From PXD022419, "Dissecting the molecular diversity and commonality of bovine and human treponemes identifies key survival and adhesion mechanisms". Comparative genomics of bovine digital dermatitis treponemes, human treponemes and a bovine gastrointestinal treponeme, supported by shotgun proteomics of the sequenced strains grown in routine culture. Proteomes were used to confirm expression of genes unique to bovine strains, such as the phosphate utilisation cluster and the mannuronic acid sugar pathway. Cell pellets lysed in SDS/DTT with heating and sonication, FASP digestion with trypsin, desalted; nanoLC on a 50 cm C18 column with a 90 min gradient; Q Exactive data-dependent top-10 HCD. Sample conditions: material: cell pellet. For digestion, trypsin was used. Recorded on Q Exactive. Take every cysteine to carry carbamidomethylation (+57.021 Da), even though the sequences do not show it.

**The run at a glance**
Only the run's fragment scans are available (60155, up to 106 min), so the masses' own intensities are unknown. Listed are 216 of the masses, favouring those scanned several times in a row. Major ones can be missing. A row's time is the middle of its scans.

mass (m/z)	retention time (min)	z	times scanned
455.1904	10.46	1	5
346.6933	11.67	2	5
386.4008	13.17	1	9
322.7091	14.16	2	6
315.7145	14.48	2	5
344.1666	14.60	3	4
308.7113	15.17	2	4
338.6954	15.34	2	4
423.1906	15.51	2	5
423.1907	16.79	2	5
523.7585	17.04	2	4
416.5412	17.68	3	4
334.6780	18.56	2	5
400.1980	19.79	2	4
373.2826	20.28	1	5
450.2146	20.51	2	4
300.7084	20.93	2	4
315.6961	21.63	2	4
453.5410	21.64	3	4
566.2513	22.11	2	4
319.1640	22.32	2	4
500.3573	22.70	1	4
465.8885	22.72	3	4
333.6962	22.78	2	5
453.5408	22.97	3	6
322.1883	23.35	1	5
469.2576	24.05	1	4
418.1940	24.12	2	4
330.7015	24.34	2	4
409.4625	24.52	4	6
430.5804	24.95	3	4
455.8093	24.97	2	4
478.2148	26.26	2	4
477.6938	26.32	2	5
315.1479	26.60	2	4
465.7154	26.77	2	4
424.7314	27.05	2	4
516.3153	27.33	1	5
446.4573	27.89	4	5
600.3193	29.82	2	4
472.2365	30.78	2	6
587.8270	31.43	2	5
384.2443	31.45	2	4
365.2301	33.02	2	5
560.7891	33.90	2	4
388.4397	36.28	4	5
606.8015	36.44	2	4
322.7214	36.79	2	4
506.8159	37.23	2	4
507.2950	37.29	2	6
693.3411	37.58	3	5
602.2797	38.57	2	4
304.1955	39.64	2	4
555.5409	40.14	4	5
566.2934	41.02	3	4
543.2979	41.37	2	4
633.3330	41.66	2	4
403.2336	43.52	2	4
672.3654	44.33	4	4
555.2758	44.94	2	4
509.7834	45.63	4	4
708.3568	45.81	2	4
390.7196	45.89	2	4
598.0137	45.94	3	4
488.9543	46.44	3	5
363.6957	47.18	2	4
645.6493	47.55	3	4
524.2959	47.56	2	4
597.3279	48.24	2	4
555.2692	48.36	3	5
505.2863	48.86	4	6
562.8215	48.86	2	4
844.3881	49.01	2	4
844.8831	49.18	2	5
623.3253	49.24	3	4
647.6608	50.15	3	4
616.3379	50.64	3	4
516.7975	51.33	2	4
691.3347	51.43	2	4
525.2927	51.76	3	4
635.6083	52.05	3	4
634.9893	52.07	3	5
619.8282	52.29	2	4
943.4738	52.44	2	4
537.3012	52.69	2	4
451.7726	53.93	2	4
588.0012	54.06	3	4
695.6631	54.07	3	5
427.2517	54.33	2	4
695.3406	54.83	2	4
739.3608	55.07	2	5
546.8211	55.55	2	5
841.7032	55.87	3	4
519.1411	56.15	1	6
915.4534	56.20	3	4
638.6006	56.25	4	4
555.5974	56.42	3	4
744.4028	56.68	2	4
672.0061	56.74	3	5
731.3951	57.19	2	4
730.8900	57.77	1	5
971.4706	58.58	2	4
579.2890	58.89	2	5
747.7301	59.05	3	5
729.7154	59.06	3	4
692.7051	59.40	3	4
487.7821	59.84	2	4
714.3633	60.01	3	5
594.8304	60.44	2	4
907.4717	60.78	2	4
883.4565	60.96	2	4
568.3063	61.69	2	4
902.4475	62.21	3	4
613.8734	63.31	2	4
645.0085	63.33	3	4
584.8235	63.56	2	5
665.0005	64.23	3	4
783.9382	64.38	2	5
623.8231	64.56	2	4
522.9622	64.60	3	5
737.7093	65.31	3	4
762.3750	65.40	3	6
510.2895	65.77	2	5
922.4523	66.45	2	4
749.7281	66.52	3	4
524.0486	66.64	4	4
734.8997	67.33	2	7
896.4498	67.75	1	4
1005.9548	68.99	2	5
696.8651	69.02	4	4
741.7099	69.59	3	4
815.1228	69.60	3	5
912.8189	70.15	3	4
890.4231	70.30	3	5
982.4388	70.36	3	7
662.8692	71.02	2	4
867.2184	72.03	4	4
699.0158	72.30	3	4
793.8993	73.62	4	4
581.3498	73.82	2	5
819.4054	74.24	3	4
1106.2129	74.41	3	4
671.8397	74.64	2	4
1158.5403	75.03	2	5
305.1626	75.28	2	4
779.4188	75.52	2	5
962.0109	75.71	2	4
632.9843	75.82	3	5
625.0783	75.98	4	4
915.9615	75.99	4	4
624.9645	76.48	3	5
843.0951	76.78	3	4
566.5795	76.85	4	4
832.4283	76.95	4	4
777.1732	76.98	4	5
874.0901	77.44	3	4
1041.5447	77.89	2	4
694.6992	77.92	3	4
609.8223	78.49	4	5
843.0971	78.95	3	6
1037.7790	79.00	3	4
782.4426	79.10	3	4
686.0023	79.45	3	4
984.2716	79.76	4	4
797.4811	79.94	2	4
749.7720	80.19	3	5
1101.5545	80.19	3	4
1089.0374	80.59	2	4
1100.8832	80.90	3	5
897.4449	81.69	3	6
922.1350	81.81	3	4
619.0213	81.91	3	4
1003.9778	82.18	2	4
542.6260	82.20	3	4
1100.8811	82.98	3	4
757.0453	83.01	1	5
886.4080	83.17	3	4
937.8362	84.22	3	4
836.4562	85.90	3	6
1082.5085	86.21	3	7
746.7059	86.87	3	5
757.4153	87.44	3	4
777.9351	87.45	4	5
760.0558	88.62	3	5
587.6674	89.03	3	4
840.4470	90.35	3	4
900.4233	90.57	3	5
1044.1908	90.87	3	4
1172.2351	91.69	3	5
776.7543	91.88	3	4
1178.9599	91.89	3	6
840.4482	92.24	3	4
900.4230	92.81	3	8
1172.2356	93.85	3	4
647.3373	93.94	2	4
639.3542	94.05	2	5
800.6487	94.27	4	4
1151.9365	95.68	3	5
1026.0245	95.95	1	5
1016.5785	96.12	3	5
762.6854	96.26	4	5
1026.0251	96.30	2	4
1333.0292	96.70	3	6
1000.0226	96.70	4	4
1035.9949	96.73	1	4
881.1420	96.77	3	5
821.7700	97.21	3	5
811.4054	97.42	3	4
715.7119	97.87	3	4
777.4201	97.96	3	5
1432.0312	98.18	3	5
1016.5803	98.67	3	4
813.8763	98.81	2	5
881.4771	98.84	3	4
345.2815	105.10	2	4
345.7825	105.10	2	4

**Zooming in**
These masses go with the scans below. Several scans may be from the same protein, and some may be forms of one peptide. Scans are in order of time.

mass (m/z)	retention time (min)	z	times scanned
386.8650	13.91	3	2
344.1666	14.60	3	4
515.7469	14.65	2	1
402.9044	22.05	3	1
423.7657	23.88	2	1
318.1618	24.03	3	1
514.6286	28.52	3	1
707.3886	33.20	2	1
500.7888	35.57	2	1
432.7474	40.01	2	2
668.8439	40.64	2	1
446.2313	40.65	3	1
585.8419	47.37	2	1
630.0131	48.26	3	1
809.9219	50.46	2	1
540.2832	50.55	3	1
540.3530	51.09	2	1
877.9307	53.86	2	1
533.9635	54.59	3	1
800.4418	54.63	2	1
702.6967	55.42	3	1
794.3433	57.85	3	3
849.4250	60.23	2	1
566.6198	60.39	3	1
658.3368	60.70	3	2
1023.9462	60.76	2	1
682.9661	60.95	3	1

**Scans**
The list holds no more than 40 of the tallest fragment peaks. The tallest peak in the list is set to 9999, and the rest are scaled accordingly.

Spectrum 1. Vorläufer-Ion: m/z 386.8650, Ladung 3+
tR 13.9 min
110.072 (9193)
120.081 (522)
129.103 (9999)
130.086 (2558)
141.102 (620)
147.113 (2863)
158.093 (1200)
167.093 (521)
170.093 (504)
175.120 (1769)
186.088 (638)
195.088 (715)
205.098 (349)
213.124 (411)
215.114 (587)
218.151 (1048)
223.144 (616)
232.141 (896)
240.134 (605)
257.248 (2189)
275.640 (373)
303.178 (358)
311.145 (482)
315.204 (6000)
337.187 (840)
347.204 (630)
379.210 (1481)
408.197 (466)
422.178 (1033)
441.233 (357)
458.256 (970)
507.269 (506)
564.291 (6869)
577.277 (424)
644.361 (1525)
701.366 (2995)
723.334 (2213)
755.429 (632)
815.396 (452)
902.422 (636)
Ions assigned: 110.072 -> immonium H | 120.081 -> immonium F | 158.093 -> y1-NH3 | 175.120 -> y1 | 215.114 -> y2-NH3 | 232.141 -> y2 | 240.134 -> b2-NH3 | 379.210 -> y3 | 408.197 -> y8 2+ | 507.269 -> y4 | 564.291 -> y5 | 815.396 -> y8 | 902.422 -> y9
Call: KQSGGHGQFGR (99%)

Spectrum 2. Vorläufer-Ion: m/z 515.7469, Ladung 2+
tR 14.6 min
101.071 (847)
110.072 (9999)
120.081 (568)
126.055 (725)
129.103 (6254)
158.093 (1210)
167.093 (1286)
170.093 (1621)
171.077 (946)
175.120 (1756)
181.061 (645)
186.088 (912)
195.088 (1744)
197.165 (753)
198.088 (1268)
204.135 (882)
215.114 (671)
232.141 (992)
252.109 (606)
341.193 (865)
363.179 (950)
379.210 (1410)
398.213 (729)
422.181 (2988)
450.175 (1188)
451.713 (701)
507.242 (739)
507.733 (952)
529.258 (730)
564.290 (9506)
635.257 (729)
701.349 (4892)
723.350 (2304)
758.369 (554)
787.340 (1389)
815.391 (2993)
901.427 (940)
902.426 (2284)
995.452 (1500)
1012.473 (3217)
Relative to scan 1, the neutral mass is about 128.09 Da lighter. Shared peaks include that scan's y1, y2, y3, y5, y8 and y9.
Ions assigned: 101.071 -> a1 | 110.072 -> immonium H | 120.081 -> immonium F | 158.093 -> y1-NH3 | 167.093 -> internal-GH-CO | 175.120 -> y1 | 186.088 -> internal-GQ | 195.088 -> internal-GH | 198.088 -> b2-H2O | 215.114 -> y2-NH3 | 232.141 -> y2 | 252.109 -> internal-GGH | 379.210 -> y3 | 450.175 -> b5-NH3 | 451.713 -> y9 2+ | 564.290 -> y5 | 635.257 -> b7-NH3 | 701.349 -> y6 | 758.369 -> y7 | 815.391 -> y8 | 902.426 -> y9
Call: QSGGHGQFGR (99%)
Apparently also in the isolation window: KLEEMGHGK (2+), giving 204.135 -> y2 | 341.193 -> y3 | 398.213 -> y4 | 529.258 -> y5 | 787.340 -> y7

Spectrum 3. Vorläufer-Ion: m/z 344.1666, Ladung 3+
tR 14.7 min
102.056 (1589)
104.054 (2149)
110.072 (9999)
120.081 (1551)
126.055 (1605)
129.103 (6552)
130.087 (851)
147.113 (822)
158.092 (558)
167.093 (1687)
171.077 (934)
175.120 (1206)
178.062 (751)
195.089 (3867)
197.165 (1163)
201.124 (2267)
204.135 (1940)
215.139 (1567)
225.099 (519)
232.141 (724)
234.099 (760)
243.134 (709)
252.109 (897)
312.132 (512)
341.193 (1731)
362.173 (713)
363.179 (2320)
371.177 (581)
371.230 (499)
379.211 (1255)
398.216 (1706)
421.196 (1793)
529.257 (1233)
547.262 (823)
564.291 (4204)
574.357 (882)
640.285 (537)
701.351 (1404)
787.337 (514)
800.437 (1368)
The same neutral mass as scan 2, in a different charge state and at about the same time. Shared peaks include scan 2's y1, y2, y3, y5 and y6.
Ions assigned: 110.072 -> immonium H | 120.081 -> immonium F | 158.092 -> y1-NH3 | 175.120 -> y1 | 225.099 -> b5-H2O 2+ | 232.141 -> y2 | 252.109 -> internal-GGH | 312.132 -> b4-H2O | 371.177 -> y7-NH3 2+ | 379.211 -> y3 | 547.262 -> y5-NH3 | 564.291 -> y5 | 701.351 -> y6
Call: QSGGHGQFGR (99%)
Apparently also in the isolation window: KLEEMGHGK (3+), giving 147.113 -> y1 | 204.135 -> y2 | 341.193 -> y3 | 371.230 -> b3 | 398.216 -> y4 | 529.257 -> y5

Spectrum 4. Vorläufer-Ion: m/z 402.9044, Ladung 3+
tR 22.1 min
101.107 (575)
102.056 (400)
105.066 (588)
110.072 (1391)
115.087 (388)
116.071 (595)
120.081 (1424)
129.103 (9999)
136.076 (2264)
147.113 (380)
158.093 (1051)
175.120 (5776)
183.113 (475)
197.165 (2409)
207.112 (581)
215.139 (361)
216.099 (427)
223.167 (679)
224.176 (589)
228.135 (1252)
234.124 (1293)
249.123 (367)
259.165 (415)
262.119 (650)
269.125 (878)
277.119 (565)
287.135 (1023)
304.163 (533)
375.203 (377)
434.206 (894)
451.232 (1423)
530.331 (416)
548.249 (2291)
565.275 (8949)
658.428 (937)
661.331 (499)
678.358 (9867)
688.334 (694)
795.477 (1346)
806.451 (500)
Ions assigned: 101.107 -> immonium K | 102.056 -> immonium E | 110.072 -> immonium H | 158.093 -> y1-NH3 | 175.120 -> y1 | 216.099 -> b2 | 530.331 -> y4 | 658.428 -> y5
Call: SQVPHKELLR (99%)

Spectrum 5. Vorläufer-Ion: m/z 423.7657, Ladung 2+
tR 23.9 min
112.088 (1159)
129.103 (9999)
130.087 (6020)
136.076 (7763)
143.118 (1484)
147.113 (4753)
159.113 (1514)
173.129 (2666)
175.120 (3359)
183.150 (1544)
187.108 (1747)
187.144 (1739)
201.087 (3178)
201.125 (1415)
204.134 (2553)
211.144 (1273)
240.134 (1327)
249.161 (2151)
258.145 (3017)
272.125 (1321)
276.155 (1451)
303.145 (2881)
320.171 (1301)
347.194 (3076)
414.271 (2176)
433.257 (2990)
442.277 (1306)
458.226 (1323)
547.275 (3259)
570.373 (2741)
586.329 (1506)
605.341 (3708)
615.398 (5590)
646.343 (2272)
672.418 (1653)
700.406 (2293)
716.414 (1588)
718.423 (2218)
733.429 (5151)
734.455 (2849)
Ions assigned: 112.088 -> immonium R-NH3 | 129.103 -> y1-H2O | 130.087 -> y1-NH3 | 136.076 -> immonium Y | 147.113 -> y1 | 187.108 -> y2-NH3 | 204.134 -> y2 | 249.161 -> a2 | 414.271 -> y4 | 433.257 -> b3 | 570.373 -> y5 | 716.414 -> y6-NH3
Call: LYRPLGK (99%)

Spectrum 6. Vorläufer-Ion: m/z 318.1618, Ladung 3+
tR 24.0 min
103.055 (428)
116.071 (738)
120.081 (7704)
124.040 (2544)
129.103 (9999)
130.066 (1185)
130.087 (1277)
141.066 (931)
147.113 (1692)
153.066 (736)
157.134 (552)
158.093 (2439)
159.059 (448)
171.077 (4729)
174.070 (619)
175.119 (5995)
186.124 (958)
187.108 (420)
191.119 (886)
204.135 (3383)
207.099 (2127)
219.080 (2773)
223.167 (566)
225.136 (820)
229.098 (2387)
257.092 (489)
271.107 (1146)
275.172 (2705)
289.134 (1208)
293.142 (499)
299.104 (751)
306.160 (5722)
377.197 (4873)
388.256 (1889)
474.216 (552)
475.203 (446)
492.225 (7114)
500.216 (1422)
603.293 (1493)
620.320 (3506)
Ions assigned: 120.081 -> immonium F | 158.093 -> a2 | 175.119 -> y1 | 289.134 -> y2-NH3 | 306.160 -> y2 | 377.197 -> y3 | 474.216 -> y4-H2O | 475.203 -> y4-NH3 | 492.225 -> y4 | 603.293 -> y5-NH3 | 620.320 -> y5
Call: NAFKDAMR (99%)

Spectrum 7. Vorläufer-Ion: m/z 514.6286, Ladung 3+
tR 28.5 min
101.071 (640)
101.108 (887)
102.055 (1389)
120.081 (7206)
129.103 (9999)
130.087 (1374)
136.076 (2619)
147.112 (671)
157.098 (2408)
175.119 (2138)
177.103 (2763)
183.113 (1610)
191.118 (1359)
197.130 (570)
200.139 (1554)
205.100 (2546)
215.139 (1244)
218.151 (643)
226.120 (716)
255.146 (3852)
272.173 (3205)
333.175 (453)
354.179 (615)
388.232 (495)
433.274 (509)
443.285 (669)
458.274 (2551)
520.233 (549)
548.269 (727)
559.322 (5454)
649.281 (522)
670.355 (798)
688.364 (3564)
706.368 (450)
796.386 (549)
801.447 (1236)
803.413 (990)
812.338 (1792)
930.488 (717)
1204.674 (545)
Ions assigned: 101.071 -> immonium Q | 101.108 -> a1 | 102.055 -> immonium E | 175.119 -> y1 | 177.103 -> b3-H2O 2+ | 255.146 -> y2-NH3 | 272.173 -> y2 | 354.179 -> b3-NH3 | 458.274 -> y4 | 559.322 -> y5 | 670.355 -> y6-H2O | 688.364 -> y6 | 801.447 -> y7 | 930.488 -> y8
Call: KQNKIEIETSVPR (99%)

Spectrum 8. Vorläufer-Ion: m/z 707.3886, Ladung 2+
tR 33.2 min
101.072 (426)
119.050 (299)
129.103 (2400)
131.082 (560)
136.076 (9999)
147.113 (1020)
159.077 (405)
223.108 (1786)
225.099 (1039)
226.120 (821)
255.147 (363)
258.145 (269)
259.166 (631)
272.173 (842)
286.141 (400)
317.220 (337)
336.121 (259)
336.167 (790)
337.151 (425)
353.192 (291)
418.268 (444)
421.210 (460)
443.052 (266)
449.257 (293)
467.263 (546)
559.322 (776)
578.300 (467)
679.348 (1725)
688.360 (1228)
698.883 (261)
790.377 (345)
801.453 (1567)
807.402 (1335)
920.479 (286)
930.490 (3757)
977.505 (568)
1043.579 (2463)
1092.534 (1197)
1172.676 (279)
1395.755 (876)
Compared with scan 7, this peptide measures about 128.10 Da lighter. Recurring here: that scan's y2, y5, y6, y7 and y8.
Ions assigned: 101.072 -> a1 | 225.099 -> b2-H2O | 255.147 -> y2-NH3 | 272.173 -> y2 | 336.167 -> y6-NH3 2+ | 353.192 -> b3-H2O | 467.263 -> b4-NH3 | 559.322 -> y5 | 688.360 -> y6 | 698.883 -> prec-NH3 2+ | 801.453 -> y7 | 930.490 -> y8 | 1043.579 -> y9
Call: QNKIEIETSVPR (99%)

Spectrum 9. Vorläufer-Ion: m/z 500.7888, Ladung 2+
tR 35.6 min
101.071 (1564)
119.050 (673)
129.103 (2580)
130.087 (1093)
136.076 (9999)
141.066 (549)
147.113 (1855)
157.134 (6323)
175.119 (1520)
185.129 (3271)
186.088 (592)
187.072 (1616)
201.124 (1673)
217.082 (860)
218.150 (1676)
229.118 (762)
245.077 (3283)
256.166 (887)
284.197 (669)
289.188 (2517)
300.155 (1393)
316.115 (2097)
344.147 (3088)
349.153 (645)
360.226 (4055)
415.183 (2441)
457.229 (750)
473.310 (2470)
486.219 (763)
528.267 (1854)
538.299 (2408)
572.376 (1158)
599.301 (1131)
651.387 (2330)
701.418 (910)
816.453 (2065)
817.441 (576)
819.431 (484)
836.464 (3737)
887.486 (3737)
Ions assigned: 129.103 -> y1-H2O | 130.087 -> y1-NH3 | 147.113 -> y1 | 157.134 -> a2 | 185.129 -> b2 | 187.072 -> internal-AD | 201.124 -> y2-NH3 | 217.082 -> internal-DE-CO | 218.150 -> y2 | 229.118 -> internal-EV | 245.077 -> internal-DE | 256.166 -> internal-IAA | 284.197 -> internal-VIA | 289.188 -> y3 | 300.155 -> b3 | 316.115 -> internal-ADE | 344.147 -> internal-DEV | 360.226 -> y4 | 415.183 -> internal-ADEV | 457.229 -> internal-DEVI | 473.310 -> y5 | 528.267 -> b5 | 572.376 -> y6 | 701.418 -> y7 | 816.453 -> y8 | 887.486 -> y9
Call: IADEVIAAAK (99%)
Apparently also in the isolation window: YGQLTYVR (2+), giving 175.119 -> y1 | 349.153 -> b3 | 538.299 -> y4 | 651.387 -> y5 | 836.464 -> y7

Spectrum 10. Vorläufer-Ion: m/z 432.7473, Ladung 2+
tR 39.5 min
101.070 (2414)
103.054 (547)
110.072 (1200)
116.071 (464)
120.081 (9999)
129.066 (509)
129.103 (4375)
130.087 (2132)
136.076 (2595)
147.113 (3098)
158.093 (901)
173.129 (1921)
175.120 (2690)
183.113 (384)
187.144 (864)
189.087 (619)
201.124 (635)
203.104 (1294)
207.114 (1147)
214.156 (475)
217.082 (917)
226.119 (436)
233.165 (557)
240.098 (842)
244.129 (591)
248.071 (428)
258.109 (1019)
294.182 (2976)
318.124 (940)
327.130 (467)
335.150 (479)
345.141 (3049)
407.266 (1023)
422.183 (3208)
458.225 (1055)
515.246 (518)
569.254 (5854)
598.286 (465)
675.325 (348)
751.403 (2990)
Ions assigned: 101.070 -> immonium Q | 120.081 -> immonium F | 129.103 -> y1-H2O | 130.087 -> y1-NH3 | 147.113 -> y1 | 173.129 -> a2 | 183.113 -> b2-H2O | 201.124 -> b2 | 294.182 -> y2 | 327.130 -> internal-SEQ-H2O | 345.141 -> internal-SEQ | 407.266 -> y3 | 458.225 -> b4 | 751.403 -> y6
Call: LSEQLFK (99%)

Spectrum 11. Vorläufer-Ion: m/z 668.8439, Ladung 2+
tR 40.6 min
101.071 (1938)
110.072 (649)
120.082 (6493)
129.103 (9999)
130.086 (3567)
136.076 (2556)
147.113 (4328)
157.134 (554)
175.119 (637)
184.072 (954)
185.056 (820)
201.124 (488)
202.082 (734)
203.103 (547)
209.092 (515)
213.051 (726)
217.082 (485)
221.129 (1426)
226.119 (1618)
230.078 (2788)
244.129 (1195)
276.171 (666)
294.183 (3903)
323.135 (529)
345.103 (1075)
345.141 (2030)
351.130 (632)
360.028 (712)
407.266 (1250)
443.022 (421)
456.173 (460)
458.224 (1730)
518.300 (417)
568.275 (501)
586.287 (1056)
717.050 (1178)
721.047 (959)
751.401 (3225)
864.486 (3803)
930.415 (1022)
Relative to scan 10, this peptide measures about 472.19 Da heavier. Shared peaks include that scan's y1, y2, y3 and y6. Shifted by that mass: that scan's b4 to 930.415 (b8 here).
Ions assigned: 101.071 -> immonium Q | 120.082 -> immonium F | 129.103 -> y1-H2O | 130.086 -> y1-NH3 | 147.113 -> y1 | 201.124 -> internal-LS | 202.082 -> a2 | 213.051 -> b2-NH3 | 217.082 -> internal-SE | 230.078 -> b2 | 244.129 -> internal-DK | 276.171 -> y2-H2O | 294.183 -> y2 | 345.103 -> b3 | 345.141 -> internal-SEQ | 407.266 -> y3 | 456.173 -> b4-NH3 | 458.224 -> internal-LSEQ | 518.300 -> y4-NH3 | 568.275 -> b5-H2O | 586.287 -> b5 | 751.401 -> y6 | 864.486 -> y7 | 930.415 -> b8
Call: NDDKLSEQLFK (99%)

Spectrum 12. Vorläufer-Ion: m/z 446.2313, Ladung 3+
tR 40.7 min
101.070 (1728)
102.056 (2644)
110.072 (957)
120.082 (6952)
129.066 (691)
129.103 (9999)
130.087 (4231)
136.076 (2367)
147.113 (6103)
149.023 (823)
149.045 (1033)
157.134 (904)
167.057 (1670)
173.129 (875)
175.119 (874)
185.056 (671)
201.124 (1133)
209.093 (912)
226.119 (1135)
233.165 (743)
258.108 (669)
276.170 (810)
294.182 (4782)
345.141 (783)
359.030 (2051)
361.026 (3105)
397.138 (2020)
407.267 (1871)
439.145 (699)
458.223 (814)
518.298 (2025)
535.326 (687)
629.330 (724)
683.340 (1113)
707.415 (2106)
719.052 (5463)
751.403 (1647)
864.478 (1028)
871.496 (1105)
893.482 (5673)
The same neutral mass as scan 11, in a different charge state and at about the same time. Recurring here: scan 11's y1, y2, y3, y6 and y7.
Ions assigned: 101.070 -> immonium Q | 102.056 -> immonium E | 120.082 -> immonium F | 129.103 -> y1-H2O | 130.087 -> y1-NH3 | 147.113 -> y1 | 276.170 -> y2-H2O | 294.182 -> y2 | 345.141 -> internal-SEQ | 407.267 -> y3 | 458.223 -> internal-LSEQ | 518.298 -> y4-NH3 | 535.326 -> y4 | 751.403 -> y6 | 864.478 -> y7
Call: NDDKLSEQLFK (99%)

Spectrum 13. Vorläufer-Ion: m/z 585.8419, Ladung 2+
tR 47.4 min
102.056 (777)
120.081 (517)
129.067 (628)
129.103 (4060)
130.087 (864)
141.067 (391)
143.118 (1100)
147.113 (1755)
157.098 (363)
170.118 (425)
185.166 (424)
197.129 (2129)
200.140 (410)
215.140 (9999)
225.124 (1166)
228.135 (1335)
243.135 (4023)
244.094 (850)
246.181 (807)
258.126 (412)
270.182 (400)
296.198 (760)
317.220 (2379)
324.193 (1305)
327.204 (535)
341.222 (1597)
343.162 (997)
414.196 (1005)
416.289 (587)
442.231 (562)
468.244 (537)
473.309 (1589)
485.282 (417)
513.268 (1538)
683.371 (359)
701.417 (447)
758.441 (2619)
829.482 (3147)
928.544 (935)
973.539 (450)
Ions assigned: 102.056 -> a1 | 129.067 -> internal-AG | 129.103 -> y1-H2O | 130.087 -> y1-NH3 | 147.113 -> y1 | 157.098 -> internal-GV | 215.140 -> a2 | 225.124 -> b2-H2O | 228.135 -> internal-VAG | 243.135 -> b2 | 244.094 -> internal-AGD | 246.181 -> y2 | 270.182 -> internal-IGV | 317.220 -> y3 | 324.193 -> b3-H2O | 327.204 -> internal-GVAV | 341.222 -> internal-LVAG | 343.162 -> internal-VAGD | 416.289 -> y4 | 473.309 -> y5 | 701.417 -> y7 | 758.441 -> y8 | 829.482 -> y9 | 928.544 -> y10
Call: ELVAGDIGVAVK (99%)

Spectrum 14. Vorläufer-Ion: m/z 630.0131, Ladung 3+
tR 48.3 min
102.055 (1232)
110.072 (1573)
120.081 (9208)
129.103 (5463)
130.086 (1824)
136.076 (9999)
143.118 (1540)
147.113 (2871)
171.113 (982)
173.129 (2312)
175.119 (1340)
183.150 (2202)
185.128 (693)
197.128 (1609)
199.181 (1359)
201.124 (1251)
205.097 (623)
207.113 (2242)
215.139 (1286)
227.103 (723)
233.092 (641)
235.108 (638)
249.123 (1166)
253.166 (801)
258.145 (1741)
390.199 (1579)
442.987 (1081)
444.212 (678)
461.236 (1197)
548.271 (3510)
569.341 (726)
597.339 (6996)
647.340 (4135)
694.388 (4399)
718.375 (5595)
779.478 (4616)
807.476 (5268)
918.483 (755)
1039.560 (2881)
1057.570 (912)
Ions assigned: 102.055 -> immonium E | 129.103 -> y1-H2O | 130.086 -> y1-NH3 | 136.076 -> immonium Y | 143.118 -> internal-AV-CO | 147.113 -> y1 | 171.113 -> internal-AV | 173.129 -> internal-SI-CO | 185.128 -> internal-IA | 201.124 -> internal-SI | 227.103 -> internal-PE | 253.166 -> b2-NH3 | 258.145 -> y2-H2O | 390.199 -> y3 | 444.212 -> y4-NH3 | 461.236 -> y4 | 548.271 -> y5 | 569.341 -> a5 | 597.339 -> b5 | 647.340 -> y6 | 694.388 -> b6 | 718.375 -> y7 | 779.478 -> a7 | 807.476 -> b7 | 918.483 -> y9 | 1039.560 -> b9-H2O | 1057.570 -> b9
Call: LRTPEPIYSIAVSANEK (99%)

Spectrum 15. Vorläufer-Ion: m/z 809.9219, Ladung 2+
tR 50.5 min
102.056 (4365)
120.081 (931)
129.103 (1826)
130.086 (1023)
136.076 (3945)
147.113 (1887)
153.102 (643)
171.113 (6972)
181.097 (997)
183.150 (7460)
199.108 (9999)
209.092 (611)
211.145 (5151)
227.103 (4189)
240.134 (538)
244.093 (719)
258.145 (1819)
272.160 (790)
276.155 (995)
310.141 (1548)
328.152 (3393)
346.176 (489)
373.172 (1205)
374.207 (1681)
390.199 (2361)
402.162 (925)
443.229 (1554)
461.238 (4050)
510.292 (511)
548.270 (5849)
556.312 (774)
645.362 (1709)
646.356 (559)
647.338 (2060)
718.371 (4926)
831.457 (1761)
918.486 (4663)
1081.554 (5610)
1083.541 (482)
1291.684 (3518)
Compared with scan 14, the neutral mass is about 269.19 Da lighter. The peaks in common include that scan's y1, y3, y4, y5, y6, y7 and y9. Shifted by that mass: scan 14's b5 to 328.152 (b3 here).
Ions assigned: 102.056 -> immonium E | 129.103 -> y1-H2O | 130.086 -> y1-NH3 | 136.076 -> immonium Y | 147.113 -> y1 | 171.113 -> a2 | 181.097 -> b2-H2O | 183.150 -> internal-PI-CO | 199.108 -> b2 | 209.092 -> internal-PE-H2O | 211.145 -> internal-PI | 227.103 -> internal-PE | 244.093 -> internal-NE | 258.145 -> y2-H2O | 272.160 -> internal-SIA | 276.155 -> y2 | 310.141 -> b3-H2O | 328.152 -> b3 | 373.172 -> y3-NH3 | 374.207 -> internal-PIY | 390.199 -> y3 | 402.162 -> internal-SANE | 443.229 -> y4-H2O | 461.238 -> y4 | 548.270 -> y5 | 645.362 -> internal-PIYSIA | 646.356 -> y12 2+ | 647.338 -> y6 | 718.371 -> y7 | 831.457 -> y8 | 918.486 -> y9 | 1081.554 -> y10 | 1291.684 -> y12
Call: TPEPIYSIAVSANEK (99%)

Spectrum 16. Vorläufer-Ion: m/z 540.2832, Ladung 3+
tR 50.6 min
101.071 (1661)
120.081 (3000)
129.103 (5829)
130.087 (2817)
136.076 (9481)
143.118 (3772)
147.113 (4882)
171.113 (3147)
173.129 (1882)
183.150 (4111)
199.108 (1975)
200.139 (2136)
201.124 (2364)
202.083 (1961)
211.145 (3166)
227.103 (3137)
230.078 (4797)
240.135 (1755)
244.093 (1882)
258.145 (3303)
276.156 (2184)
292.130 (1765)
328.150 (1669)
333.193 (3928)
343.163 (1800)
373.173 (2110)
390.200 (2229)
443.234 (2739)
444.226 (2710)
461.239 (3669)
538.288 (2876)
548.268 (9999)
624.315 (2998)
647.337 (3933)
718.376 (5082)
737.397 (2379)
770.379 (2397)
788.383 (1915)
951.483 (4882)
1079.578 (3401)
The same neutral mass as scan 15, at another charge and at about the same time. The peaks in common include that scan's b3, y1, y2, y3, y4, y5, y6 and y7.
Ions assigned: 129.103 -> y1-H2O | 130.087 -> y1-NH3 | 136.076 -> immonium Y | 147.113 -> y1 | 171.113 -> a2 | 173.129 -> internal-SI-CO | 183.150 -> internal-PI-CO | 199.108 -> b2 | 201.124 -> internal-SI | 211.145 -> internal-PI | 227.103 -> internal-PE | 244.093 -> internal-NE | 258.145 -> y2-H2O | 276.156 -> y2 | 328.150 -> b3 | 373.173 -> y3-NH3 | 390.200 -> y3 | 461.239 -> y4 | 538.288 -> b5 | 548.268 -> y5 | 647.337 -> y6 | 718.376 -> y7 | 770.379 -> b7-H2O | 788.383 -> b7
Call: TPEPIYSIAVSANEK (99%)

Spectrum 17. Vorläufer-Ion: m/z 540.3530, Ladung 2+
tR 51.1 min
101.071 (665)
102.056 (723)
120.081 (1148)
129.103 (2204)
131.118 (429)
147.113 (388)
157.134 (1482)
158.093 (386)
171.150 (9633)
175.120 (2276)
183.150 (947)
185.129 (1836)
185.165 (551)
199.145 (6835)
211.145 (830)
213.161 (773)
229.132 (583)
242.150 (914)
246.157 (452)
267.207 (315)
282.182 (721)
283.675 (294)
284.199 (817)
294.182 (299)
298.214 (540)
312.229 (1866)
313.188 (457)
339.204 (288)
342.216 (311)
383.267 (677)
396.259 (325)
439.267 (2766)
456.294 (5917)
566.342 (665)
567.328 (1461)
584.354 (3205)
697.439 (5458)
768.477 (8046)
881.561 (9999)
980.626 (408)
Ions assigned: 101.071 -> immonium Q | 157.134 -> internal-LA-CO | 158.093 -> y1-NH3 | 171.150 -> a2 | 175.120 -> y1 | 183.150 -> internal-PL-CO | 185.129 -> internal-LA | 185.165 -> internal-VL-CO | 199.145 -> b2 | 211.145 -> internal-PL | 213.161 -> internal-VL | 229.132 -> y2-NH3 | 242.150 -> internal-IQ | 246.157 -> y2 | 282.182 -> internal-PLA | 284.199 -> internal-VLA | 298.214 -> internal-LAI | 312.229 -> b3 | 313.188 -> internal-AIQ | 339.204 -> internal-IQP | 342.216 -> y3-NH3 | 383.267 -> b4 | 439.267 -> y4-NH3 | 456.294 -> y4 | 567.328 -> y5-NH3 | 584.354 -> y5 | 697.439 -> y6 | 768.477 -> y7 | 881.561 -> y8 | 980.626 -> y9
Call: VVLAIQPLAR (99%)

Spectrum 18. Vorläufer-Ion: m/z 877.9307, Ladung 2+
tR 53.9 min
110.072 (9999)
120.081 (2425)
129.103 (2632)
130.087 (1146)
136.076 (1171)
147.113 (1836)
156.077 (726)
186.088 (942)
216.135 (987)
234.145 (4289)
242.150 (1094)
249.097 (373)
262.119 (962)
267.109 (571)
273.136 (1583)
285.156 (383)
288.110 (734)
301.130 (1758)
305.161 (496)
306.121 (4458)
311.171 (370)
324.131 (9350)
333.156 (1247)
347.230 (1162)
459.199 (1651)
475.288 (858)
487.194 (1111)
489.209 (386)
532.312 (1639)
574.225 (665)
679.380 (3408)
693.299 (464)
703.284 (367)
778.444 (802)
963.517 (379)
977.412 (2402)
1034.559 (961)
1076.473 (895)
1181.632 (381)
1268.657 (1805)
Ions assigned: 110.072 -> immonium H | 120.081 -> immonium F | 129.103 -> y1-H2O | 130.087 -> y1-NH3 | 136.076 -> immonium Y | 147.113 -> y1 | 186.088 -> internal-AN | 216.135 -> y2-H2O | 234.145 -> y2 | 242.150 -> internal-GAI | 249.097 -> internal-EH-H2O | 262.119 -> internal-FGG | 267.109 -> internal-EH | 273.136 -> internal-HY-CO | 285.156 -> internal-NAV | 301.130 -> internal-HY | 306.121 -> b3-H2O | 324.131 -> b3 | 333.156 -> internal-FAN | 347.230 -> y3 | 459.199 -> a4 | 475.288 -> y5 | 487.194 -> b4 | 489.209 -> b9 2+ | 532.312 -> y6 | 574.225 -> b5 | 679.380 -> y7 | 703.284 -> b6-H2O | 778.444 -> y8 | 963.517 -> y10 | 977.412 -> b9 | 1034.559 -> y11 | 1076.473 -> b10 | 1181.632 -> y12 | 1268.657 -> y13
Call: GEHYSFANAVFGGAISK (99%)

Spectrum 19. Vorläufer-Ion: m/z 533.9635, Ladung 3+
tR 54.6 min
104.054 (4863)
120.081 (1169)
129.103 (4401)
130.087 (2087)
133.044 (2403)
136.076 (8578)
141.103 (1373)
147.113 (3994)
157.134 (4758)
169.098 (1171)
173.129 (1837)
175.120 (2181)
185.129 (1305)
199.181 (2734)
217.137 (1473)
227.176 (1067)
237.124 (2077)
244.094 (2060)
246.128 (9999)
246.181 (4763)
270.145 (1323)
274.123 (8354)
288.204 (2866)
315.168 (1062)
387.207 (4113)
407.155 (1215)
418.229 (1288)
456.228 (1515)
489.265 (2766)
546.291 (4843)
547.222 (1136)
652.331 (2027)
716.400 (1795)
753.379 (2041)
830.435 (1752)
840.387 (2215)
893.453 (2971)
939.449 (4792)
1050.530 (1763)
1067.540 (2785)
Ions assigned: 175.120 -> y1 | 199.181 -> a2 | 227.176 -> b2 | 288.204 -> y2 | 546.291 -> y4 | 716.400 -> y6 | 830.435 -> y7
Call: ILGQSSLANGIEEIR (90%)
Apparently also in the isolation window: CILCMPATYAGDVK (3+), giving 147.113 -> y1 | 246.181 -> y2 | 274.123 -> b2 | 387.207 -> b3 | 418.229 -> y4 | 489.265 -> y5 | 652.331 -> y6 | 753.379 -> y7

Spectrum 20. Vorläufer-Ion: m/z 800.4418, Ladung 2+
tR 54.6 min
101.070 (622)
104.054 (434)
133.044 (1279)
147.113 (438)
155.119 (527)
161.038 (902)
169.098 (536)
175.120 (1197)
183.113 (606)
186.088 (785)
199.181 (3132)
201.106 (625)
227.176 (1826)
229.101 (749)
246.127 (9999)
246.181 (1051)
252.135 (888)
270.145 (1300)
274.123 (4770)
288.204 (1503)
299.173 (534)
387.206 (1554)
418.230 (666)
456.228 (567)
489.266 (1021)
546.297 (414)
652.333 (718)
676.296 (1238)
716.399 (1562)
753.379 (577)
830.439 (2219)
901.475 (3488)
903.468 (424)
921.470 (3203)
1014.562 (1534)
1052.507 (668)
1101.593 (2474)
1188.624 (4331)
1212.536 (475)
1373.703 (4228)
The same neutral mass as scan 19, in a different charge state and at about the same time. The peaks in common include that scan's b2, y1, y2, y6 and y7.
Ions assigned: 101.070 -> immonium Q | 175.120 -> y1 | 186.088 -> internal-GQ | 199.181 -> a2 | 227.176 -> b2 | 288.204 -> y2 | 299.173 -> internal-LGQ | 716.399 -> y6 | 830.439 -> y7 | 901.475 -> y8 | 1014.562 -> y9 | 1101.593 -> y10 | 1188.624 -> y11 | 1373.703 -> y13
Call: ILGQSSLANGIEEIR (99%)
Apparently also in the isolation window: CILCMPATYAGDVK (2+), giving 147.113 -> y1 | 246.181 -> y2 | 274.123 -> b2 | 387.206 -> b3 | 418.230 -> y4 | 489.266 -> y5 | 652.333 -> y6 | 753.379 -> y7 | 921.470 -> y9 | 1052.507 -> y10 | 1212.536 -> y11

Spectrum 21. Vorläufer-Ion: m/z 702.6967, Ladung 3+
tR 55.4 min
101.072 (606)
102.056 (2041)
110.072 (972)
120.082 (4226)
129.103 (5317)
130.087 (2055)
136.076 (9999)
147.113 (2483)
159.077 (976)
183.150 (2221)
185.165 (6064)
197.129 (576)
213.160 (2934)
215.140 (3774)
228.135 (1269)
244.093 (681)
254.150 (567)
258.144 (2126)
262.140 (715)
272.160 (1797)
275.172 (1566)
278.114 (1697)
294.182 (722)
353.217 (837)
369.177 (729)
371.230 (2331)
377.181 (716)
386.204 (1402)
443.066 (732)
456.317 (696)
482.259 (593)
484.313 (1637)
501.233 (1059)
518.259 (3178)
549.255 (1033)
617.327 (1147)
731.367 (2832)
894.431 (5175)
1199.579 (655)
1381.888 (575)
Ions assigned: 101.072 -> immonium Q | 102.056 -> immonium E | 129.103 -> y1-H2O | 130.087 -> y1-NH3 | 136.076 -> immonium Y | 147.113 -> y1 | 159.077 -> internal-TG | 185.165 -> a2 | 197.129 -> internal-IT-H2O | 213.160 -> b2 | 215.140 -> internal-IT | 228.135 -> internal-LN | 244.093 -> internal-NE | 254.150 -> internal-ITG-H2O | 258.144 -> y2-NH3 | 272.160 -> internal-ITG | 275.172 -> y2 | 278.114 -> internal-YN | 353.217 -> b4-H2O | 371.230 -> b4 | 377.181 -> internal-VYN | 386.204 -> y3-H2O | 456.317 -> a5 | 484.313 -> b5 | 501.233 -> y4-NH3 | 518.259 -> y4 | 617.327 -> y5 | 731.367 -> y6 | 894.431 -> y7
Call: VITGILNADSEVYNVNEQK (99%)

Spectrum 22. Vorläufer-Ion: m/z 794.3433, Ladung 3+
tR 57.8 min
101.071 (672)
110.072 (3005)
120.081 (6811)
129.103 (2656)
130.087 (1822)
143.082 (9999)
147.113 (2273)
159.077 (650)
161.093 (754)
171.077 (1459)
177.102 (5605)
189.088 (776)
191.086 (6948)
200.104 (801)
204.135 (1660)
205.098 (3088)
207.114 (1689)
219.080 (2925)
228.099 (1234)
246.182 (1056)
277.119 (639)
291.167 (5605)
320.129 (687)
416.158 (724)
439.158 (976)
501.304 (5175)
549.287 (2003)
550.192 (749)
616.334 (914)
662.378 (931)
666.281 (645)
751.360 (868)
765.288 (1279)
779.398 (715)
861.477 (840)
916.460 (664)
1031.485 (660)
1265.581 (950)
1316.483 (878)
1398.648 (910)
Ions assigned: 110.072 -> immonium H | 120.081 -> immonium F | 129.103 -> y1-H2O | 130.087 -> y1-NH3 | 147.113 -> y1 | 159.077 -> internal-GT | 161.093 -> internal-TS-CO | 171.077 -> internal-TS-H2O | 189.088 -> internal-TS | 191.086 -> a2 | 204.135 -> y2 | 219.080 -> b2 | 277.119 -> internal-FE | 291.167 -> y3 | 320.129 -> b3 | 416.158 -> internal-DHY | 501.304 -> y5 | 616.334 -> y6 | 779.398 -> y7 | 916.460 -> y8 | 1031.485 -> y9 | 1265.581 -> y11
Call: SMTSGTGSFEMSFDHYDPISGK (99%)

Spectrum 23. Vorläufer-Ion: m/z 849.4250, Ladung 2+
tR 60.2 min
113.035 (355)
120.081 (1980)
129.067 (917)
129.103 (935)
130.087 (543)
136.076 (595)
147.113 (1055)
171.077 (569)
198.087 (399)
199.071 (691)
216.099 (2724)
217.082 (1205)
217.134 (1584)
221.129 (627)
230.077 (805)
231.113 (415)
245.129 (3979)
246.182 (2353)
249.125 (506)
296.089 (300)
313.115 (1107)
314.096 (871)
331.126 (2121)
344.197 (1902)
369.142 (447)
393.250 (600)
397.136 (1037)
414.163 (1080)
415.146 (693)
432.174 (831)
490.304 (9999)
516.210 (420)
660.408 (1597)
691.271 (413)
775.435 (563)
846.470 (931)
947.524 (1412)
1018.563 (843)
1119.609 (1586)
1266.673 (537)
Ions assigned: 120.081 -> immonium F | 129.103 -> y1-H2O | 130.087 -> y1-NH3 | 147.113 -> y1 | 198.087 -> b2-H2O | 199.071 -> b2-NH3 | 216.099 -> b2 | 217.082 -> internal-DT | 217.134 -> internal-PF-CO | 221.129 -> internal-TF-CO | 230.077 -> internal-ND | 231.113 -> internal-TF-H2O | 245.129 -> internal-PF | 246.182 -> y2 | 249.125 -> internal-TF | 313.115 -> b3-H2O | 314.096 -> b3-NH3 | 331.126 -> b3 | 344.197 -> internal-PFV | 393.250 -> y3 | 414.163 -> b4-H2O | 415.146 -> b4-NH3 | 432.174 -> b4 | 490.304 -> y4 | 660.408 -> y6 | 775.435 -> y7 | 846.470 -> y8 | 947.524 -> y9 | 1018.563 -> y10 | 1119.609 -> y11 | 1266.673 -> y12
Call: TNDTFTATADGLPFVK (99%)

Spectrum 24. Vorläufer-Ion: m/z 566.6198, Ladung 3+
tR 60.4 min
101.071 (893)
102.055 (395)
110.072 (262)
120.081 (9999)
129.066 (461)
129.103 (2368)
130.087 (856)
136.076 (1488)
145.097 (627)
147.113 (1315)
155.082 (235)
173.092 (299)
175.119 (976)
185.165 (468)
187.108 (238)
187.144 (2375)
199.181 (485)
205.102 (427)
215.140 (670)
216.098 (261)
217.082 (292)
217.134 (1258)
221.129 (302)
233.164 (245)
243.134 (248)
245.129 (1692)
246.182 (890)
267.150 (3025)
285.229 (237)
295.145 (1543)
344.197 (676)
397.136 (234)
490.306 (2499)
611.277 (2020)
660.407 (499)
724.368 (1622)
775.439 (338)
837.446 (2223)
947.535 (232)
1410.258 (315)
The same neutral mass as scan 23, in a different charge state and at about the same time. The peaks in common include that scan's b2, y1, y2, y4, y6, y7 and y9.
Ions assigned: 120.081 -> immonium F | 129.103 -> y1-H2O | 130.087 -> y1-NH3 | 147.113 -> y1 | 216.098 -> b2 | 246.182 -> y2 | 344.197 -> internal-PFV | 490.306 -> y4 | 660.407 -> y6 | 775.439 -> y7 | 947.535 -> y9
Call: TNDTFTATADGLPFVK (90%)

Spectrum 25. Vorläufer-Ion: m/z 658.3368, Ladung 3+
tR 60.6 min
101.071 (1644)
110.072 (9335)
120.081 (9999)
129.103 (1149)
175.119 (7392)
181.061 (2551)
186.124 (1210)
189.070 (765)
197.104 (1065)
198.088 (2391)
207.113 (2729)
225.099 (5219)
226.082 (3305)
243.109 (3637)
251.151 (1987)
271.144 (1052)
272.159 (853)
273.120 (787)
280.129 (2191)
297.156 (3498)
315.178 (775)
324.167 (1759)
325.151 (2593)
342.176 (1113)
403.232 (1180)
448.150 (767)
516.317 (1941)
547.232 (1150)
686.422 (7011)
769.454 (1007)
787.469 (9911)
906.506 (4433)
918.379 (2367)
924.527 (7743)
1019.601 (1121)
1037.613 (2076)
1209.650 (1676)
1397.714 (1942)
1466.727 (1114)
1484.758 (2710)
Ions assigned: 101.071 -> a1 | 110.072 -> immonium H | 120.081 -> immonium F | 175.119 -> y1 | 189.070 -> internal-GM | 225.099 -> b2-H2O | 226.082 -> b2-NH3 | 243.109 -> b2 | 251.151 -> internal-LH | 272.159 -> internal-TGI | 273.120 -> y2-NH3 | 324.167 -> b3-H2O | 325.151 -> b3-NH3 | 342.176 -> b3 | 403.232 -> y3 | 516.317 -> y4 | 686.422 -> y6 | 769.454 -> y7-H2O | 787.469 -> y7 | 918.379 -> b9-H2O | 924.527 -> y8 | 1019.601 -> y9-H2O | 1037.613 -> y9 | 1397.714 -> y13 | 1484.758 -> y14
Call: QNVFSGMGDLHTGIILDR (99%)

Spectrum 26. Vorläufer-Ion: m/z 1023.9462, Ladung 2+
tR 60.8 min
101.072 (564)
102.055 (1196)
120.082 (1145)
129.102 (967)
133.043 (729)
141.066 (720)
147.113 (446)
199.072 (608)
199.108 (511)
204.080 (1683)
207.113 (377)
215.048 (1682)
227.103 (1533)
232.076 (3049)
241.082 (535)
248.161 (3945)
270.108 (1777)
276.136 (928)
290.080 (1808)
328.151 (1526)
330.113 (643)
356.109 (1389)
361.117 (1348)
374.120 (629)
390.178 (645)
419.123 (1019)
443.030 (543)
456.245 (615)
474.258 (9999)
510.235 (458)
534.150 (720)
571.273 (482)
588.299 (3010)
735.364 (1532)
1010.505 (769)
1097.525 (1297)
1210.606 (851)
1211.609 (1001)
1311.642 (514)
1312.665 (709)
Ions assigned: 101.072 -> immonium Q | 102.055 -> immonium E | 120.082 -> immonium F | 129.102 -> y1-H2O | 133.043 -> immonium C(cam) | 147.113 -> y1 | 199.108 -> internal-PE-CO | 204.080 -> a2 | 227.103 -> internal-PE | 232.076 -> b2 | 248.161 -> y2 | 276.136 -> internal-FQ | 290.080 -> internal-CE | 328.151 -> internal-PET | 356.109 -> internal-EED-H2O | 361.117 -> b3 | 374.120 -> internal-EED | 390.178 -> internal-QFN | 419.123 -> internal-CEE | 456.245 -> y4-H2O | 474.258 -> y4 | 510.235 -> internal-SFQF | 534.150 -> internal-CEED | 571.273 -> y5-NH3 | 588.299 -> y5 | 735.364 -> y6 | 1010.505 -> y8 | 1097.525 -> y9 | 1210.606 -> y10 | 1211.609 -> y10 M+1 | 1311.642 -> y11
Call: ACEEDMTLSFQFNPETK (99%)

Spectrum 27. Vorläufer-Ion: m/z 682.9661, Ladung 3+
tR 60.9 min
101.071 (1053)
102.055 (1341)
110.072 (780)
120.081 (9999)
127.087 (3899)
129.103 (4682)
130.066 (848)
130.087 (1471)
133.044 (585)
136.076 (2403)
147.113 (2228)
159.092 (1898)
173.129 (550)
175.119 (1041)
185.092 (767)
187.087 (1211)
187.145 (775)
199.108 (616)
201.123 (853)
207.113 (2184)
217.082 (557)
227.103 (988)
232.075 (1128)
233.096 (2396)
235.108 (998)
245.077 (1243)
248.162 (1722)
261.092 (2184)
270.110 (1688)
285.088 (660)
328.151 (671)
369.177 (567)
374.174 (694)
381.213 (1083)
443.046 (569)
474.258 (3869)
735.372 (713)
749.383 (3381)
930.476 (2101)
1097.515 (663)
Same neutral mass as scan 26, at another charge and at about the same time. Recurring here: scan 26's b2, y1, y2, y4, y6 and y9.
Ions assigned: 101.071 -> immonium Q | 102.055 -> immonium E | 120.081 -> immonium F | 129.103 -> y1-H2O | 130.087 -> y1-NH3 | 133.044 -> immonium C(cam) | 147.113 -> y1 | 232.075 -> b2 | 248.162 -> y2 | 328.151 -> internal-PET | 474.258 -> y4 | 735.372 -> y6 | 1097.515 -> y9
Call: ACEEDMTLSFQFNPETK (90%)

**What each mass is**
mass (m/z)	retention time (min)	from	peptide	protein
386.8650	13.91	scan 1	KQSGGHGQFGR	fusA
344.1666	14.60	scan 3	QSGGHGQFGR	fusA
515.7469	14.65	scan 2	QSGGHGQFGR	fusA
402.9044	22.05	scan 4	SQVPHKELLR	fusA
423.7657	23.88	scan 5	LYRPLGK	fusA
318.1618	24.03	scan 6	NAFKDAMR	fusA
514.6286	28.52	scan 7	KQNKIEIETSVPR	fusA
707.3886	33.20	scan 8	QNKIEIETSVPR	fusA
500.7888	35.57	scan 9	IADEVIAAAK	fusA
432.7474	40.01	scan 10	LSEQLFK	fusA
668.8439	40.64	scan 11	NDDKLSEQLFK	fusA
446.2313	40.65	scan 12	NDDKLSEQLFK	fusA
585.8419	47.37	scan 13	ELVAGDIGVAVK	fusA
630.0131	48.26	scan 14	LRTPEPIYSIAVSANEK	fusA
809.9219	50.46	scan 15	TPEPIYSIAVSANEK	fusA
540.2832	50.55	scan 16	TPEPIYSIAVSANEK	fusA
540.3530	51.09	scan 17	VVLAIQPLAR	fusA
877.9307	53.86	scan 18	GEHYSFANAVFGGAISK	fusA
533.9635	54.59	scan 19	ILGQSSLANGIEEIR	fusA
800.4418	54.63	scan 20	ILGQSSLANGIEEIR	fusA
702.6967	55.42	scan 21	VITGILNADSEVYNVNEQK	fusA
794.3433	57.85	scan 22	SMTSGTGSFEMSFDHYDPISGK	fusA
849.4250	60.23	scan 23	TNDTFTATADGLPFVK	fusA
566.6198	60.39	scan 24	TNDTFTATADGLPFVK	fusA
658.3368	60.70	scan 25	QNVFSGMGDLHTGIILDR	fusA
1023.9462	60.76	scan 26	ACEEDMTLSFQFNPETK	fusA
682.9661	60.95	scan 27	ACEEDMTLSFQFNPETK	fusA

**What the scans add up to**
- Scans 1, 2, 3, 4, 5, 6, 7, 8, 9, 10, 11, 12, 13, 14, 15, 16, 17, 18, 19, 20, 21, 22, 23, 24, 25, 26 and 27: 21 peptides of Elongation factor G (fusA, A0A0B7GUM4, Treponema phagedenis). These scans cover residues 322-340, 347-353, 360-371, 377-409, 411-456, 459-471, 490-527, 579-586, 622-646 and 653-684 of its 693 residues.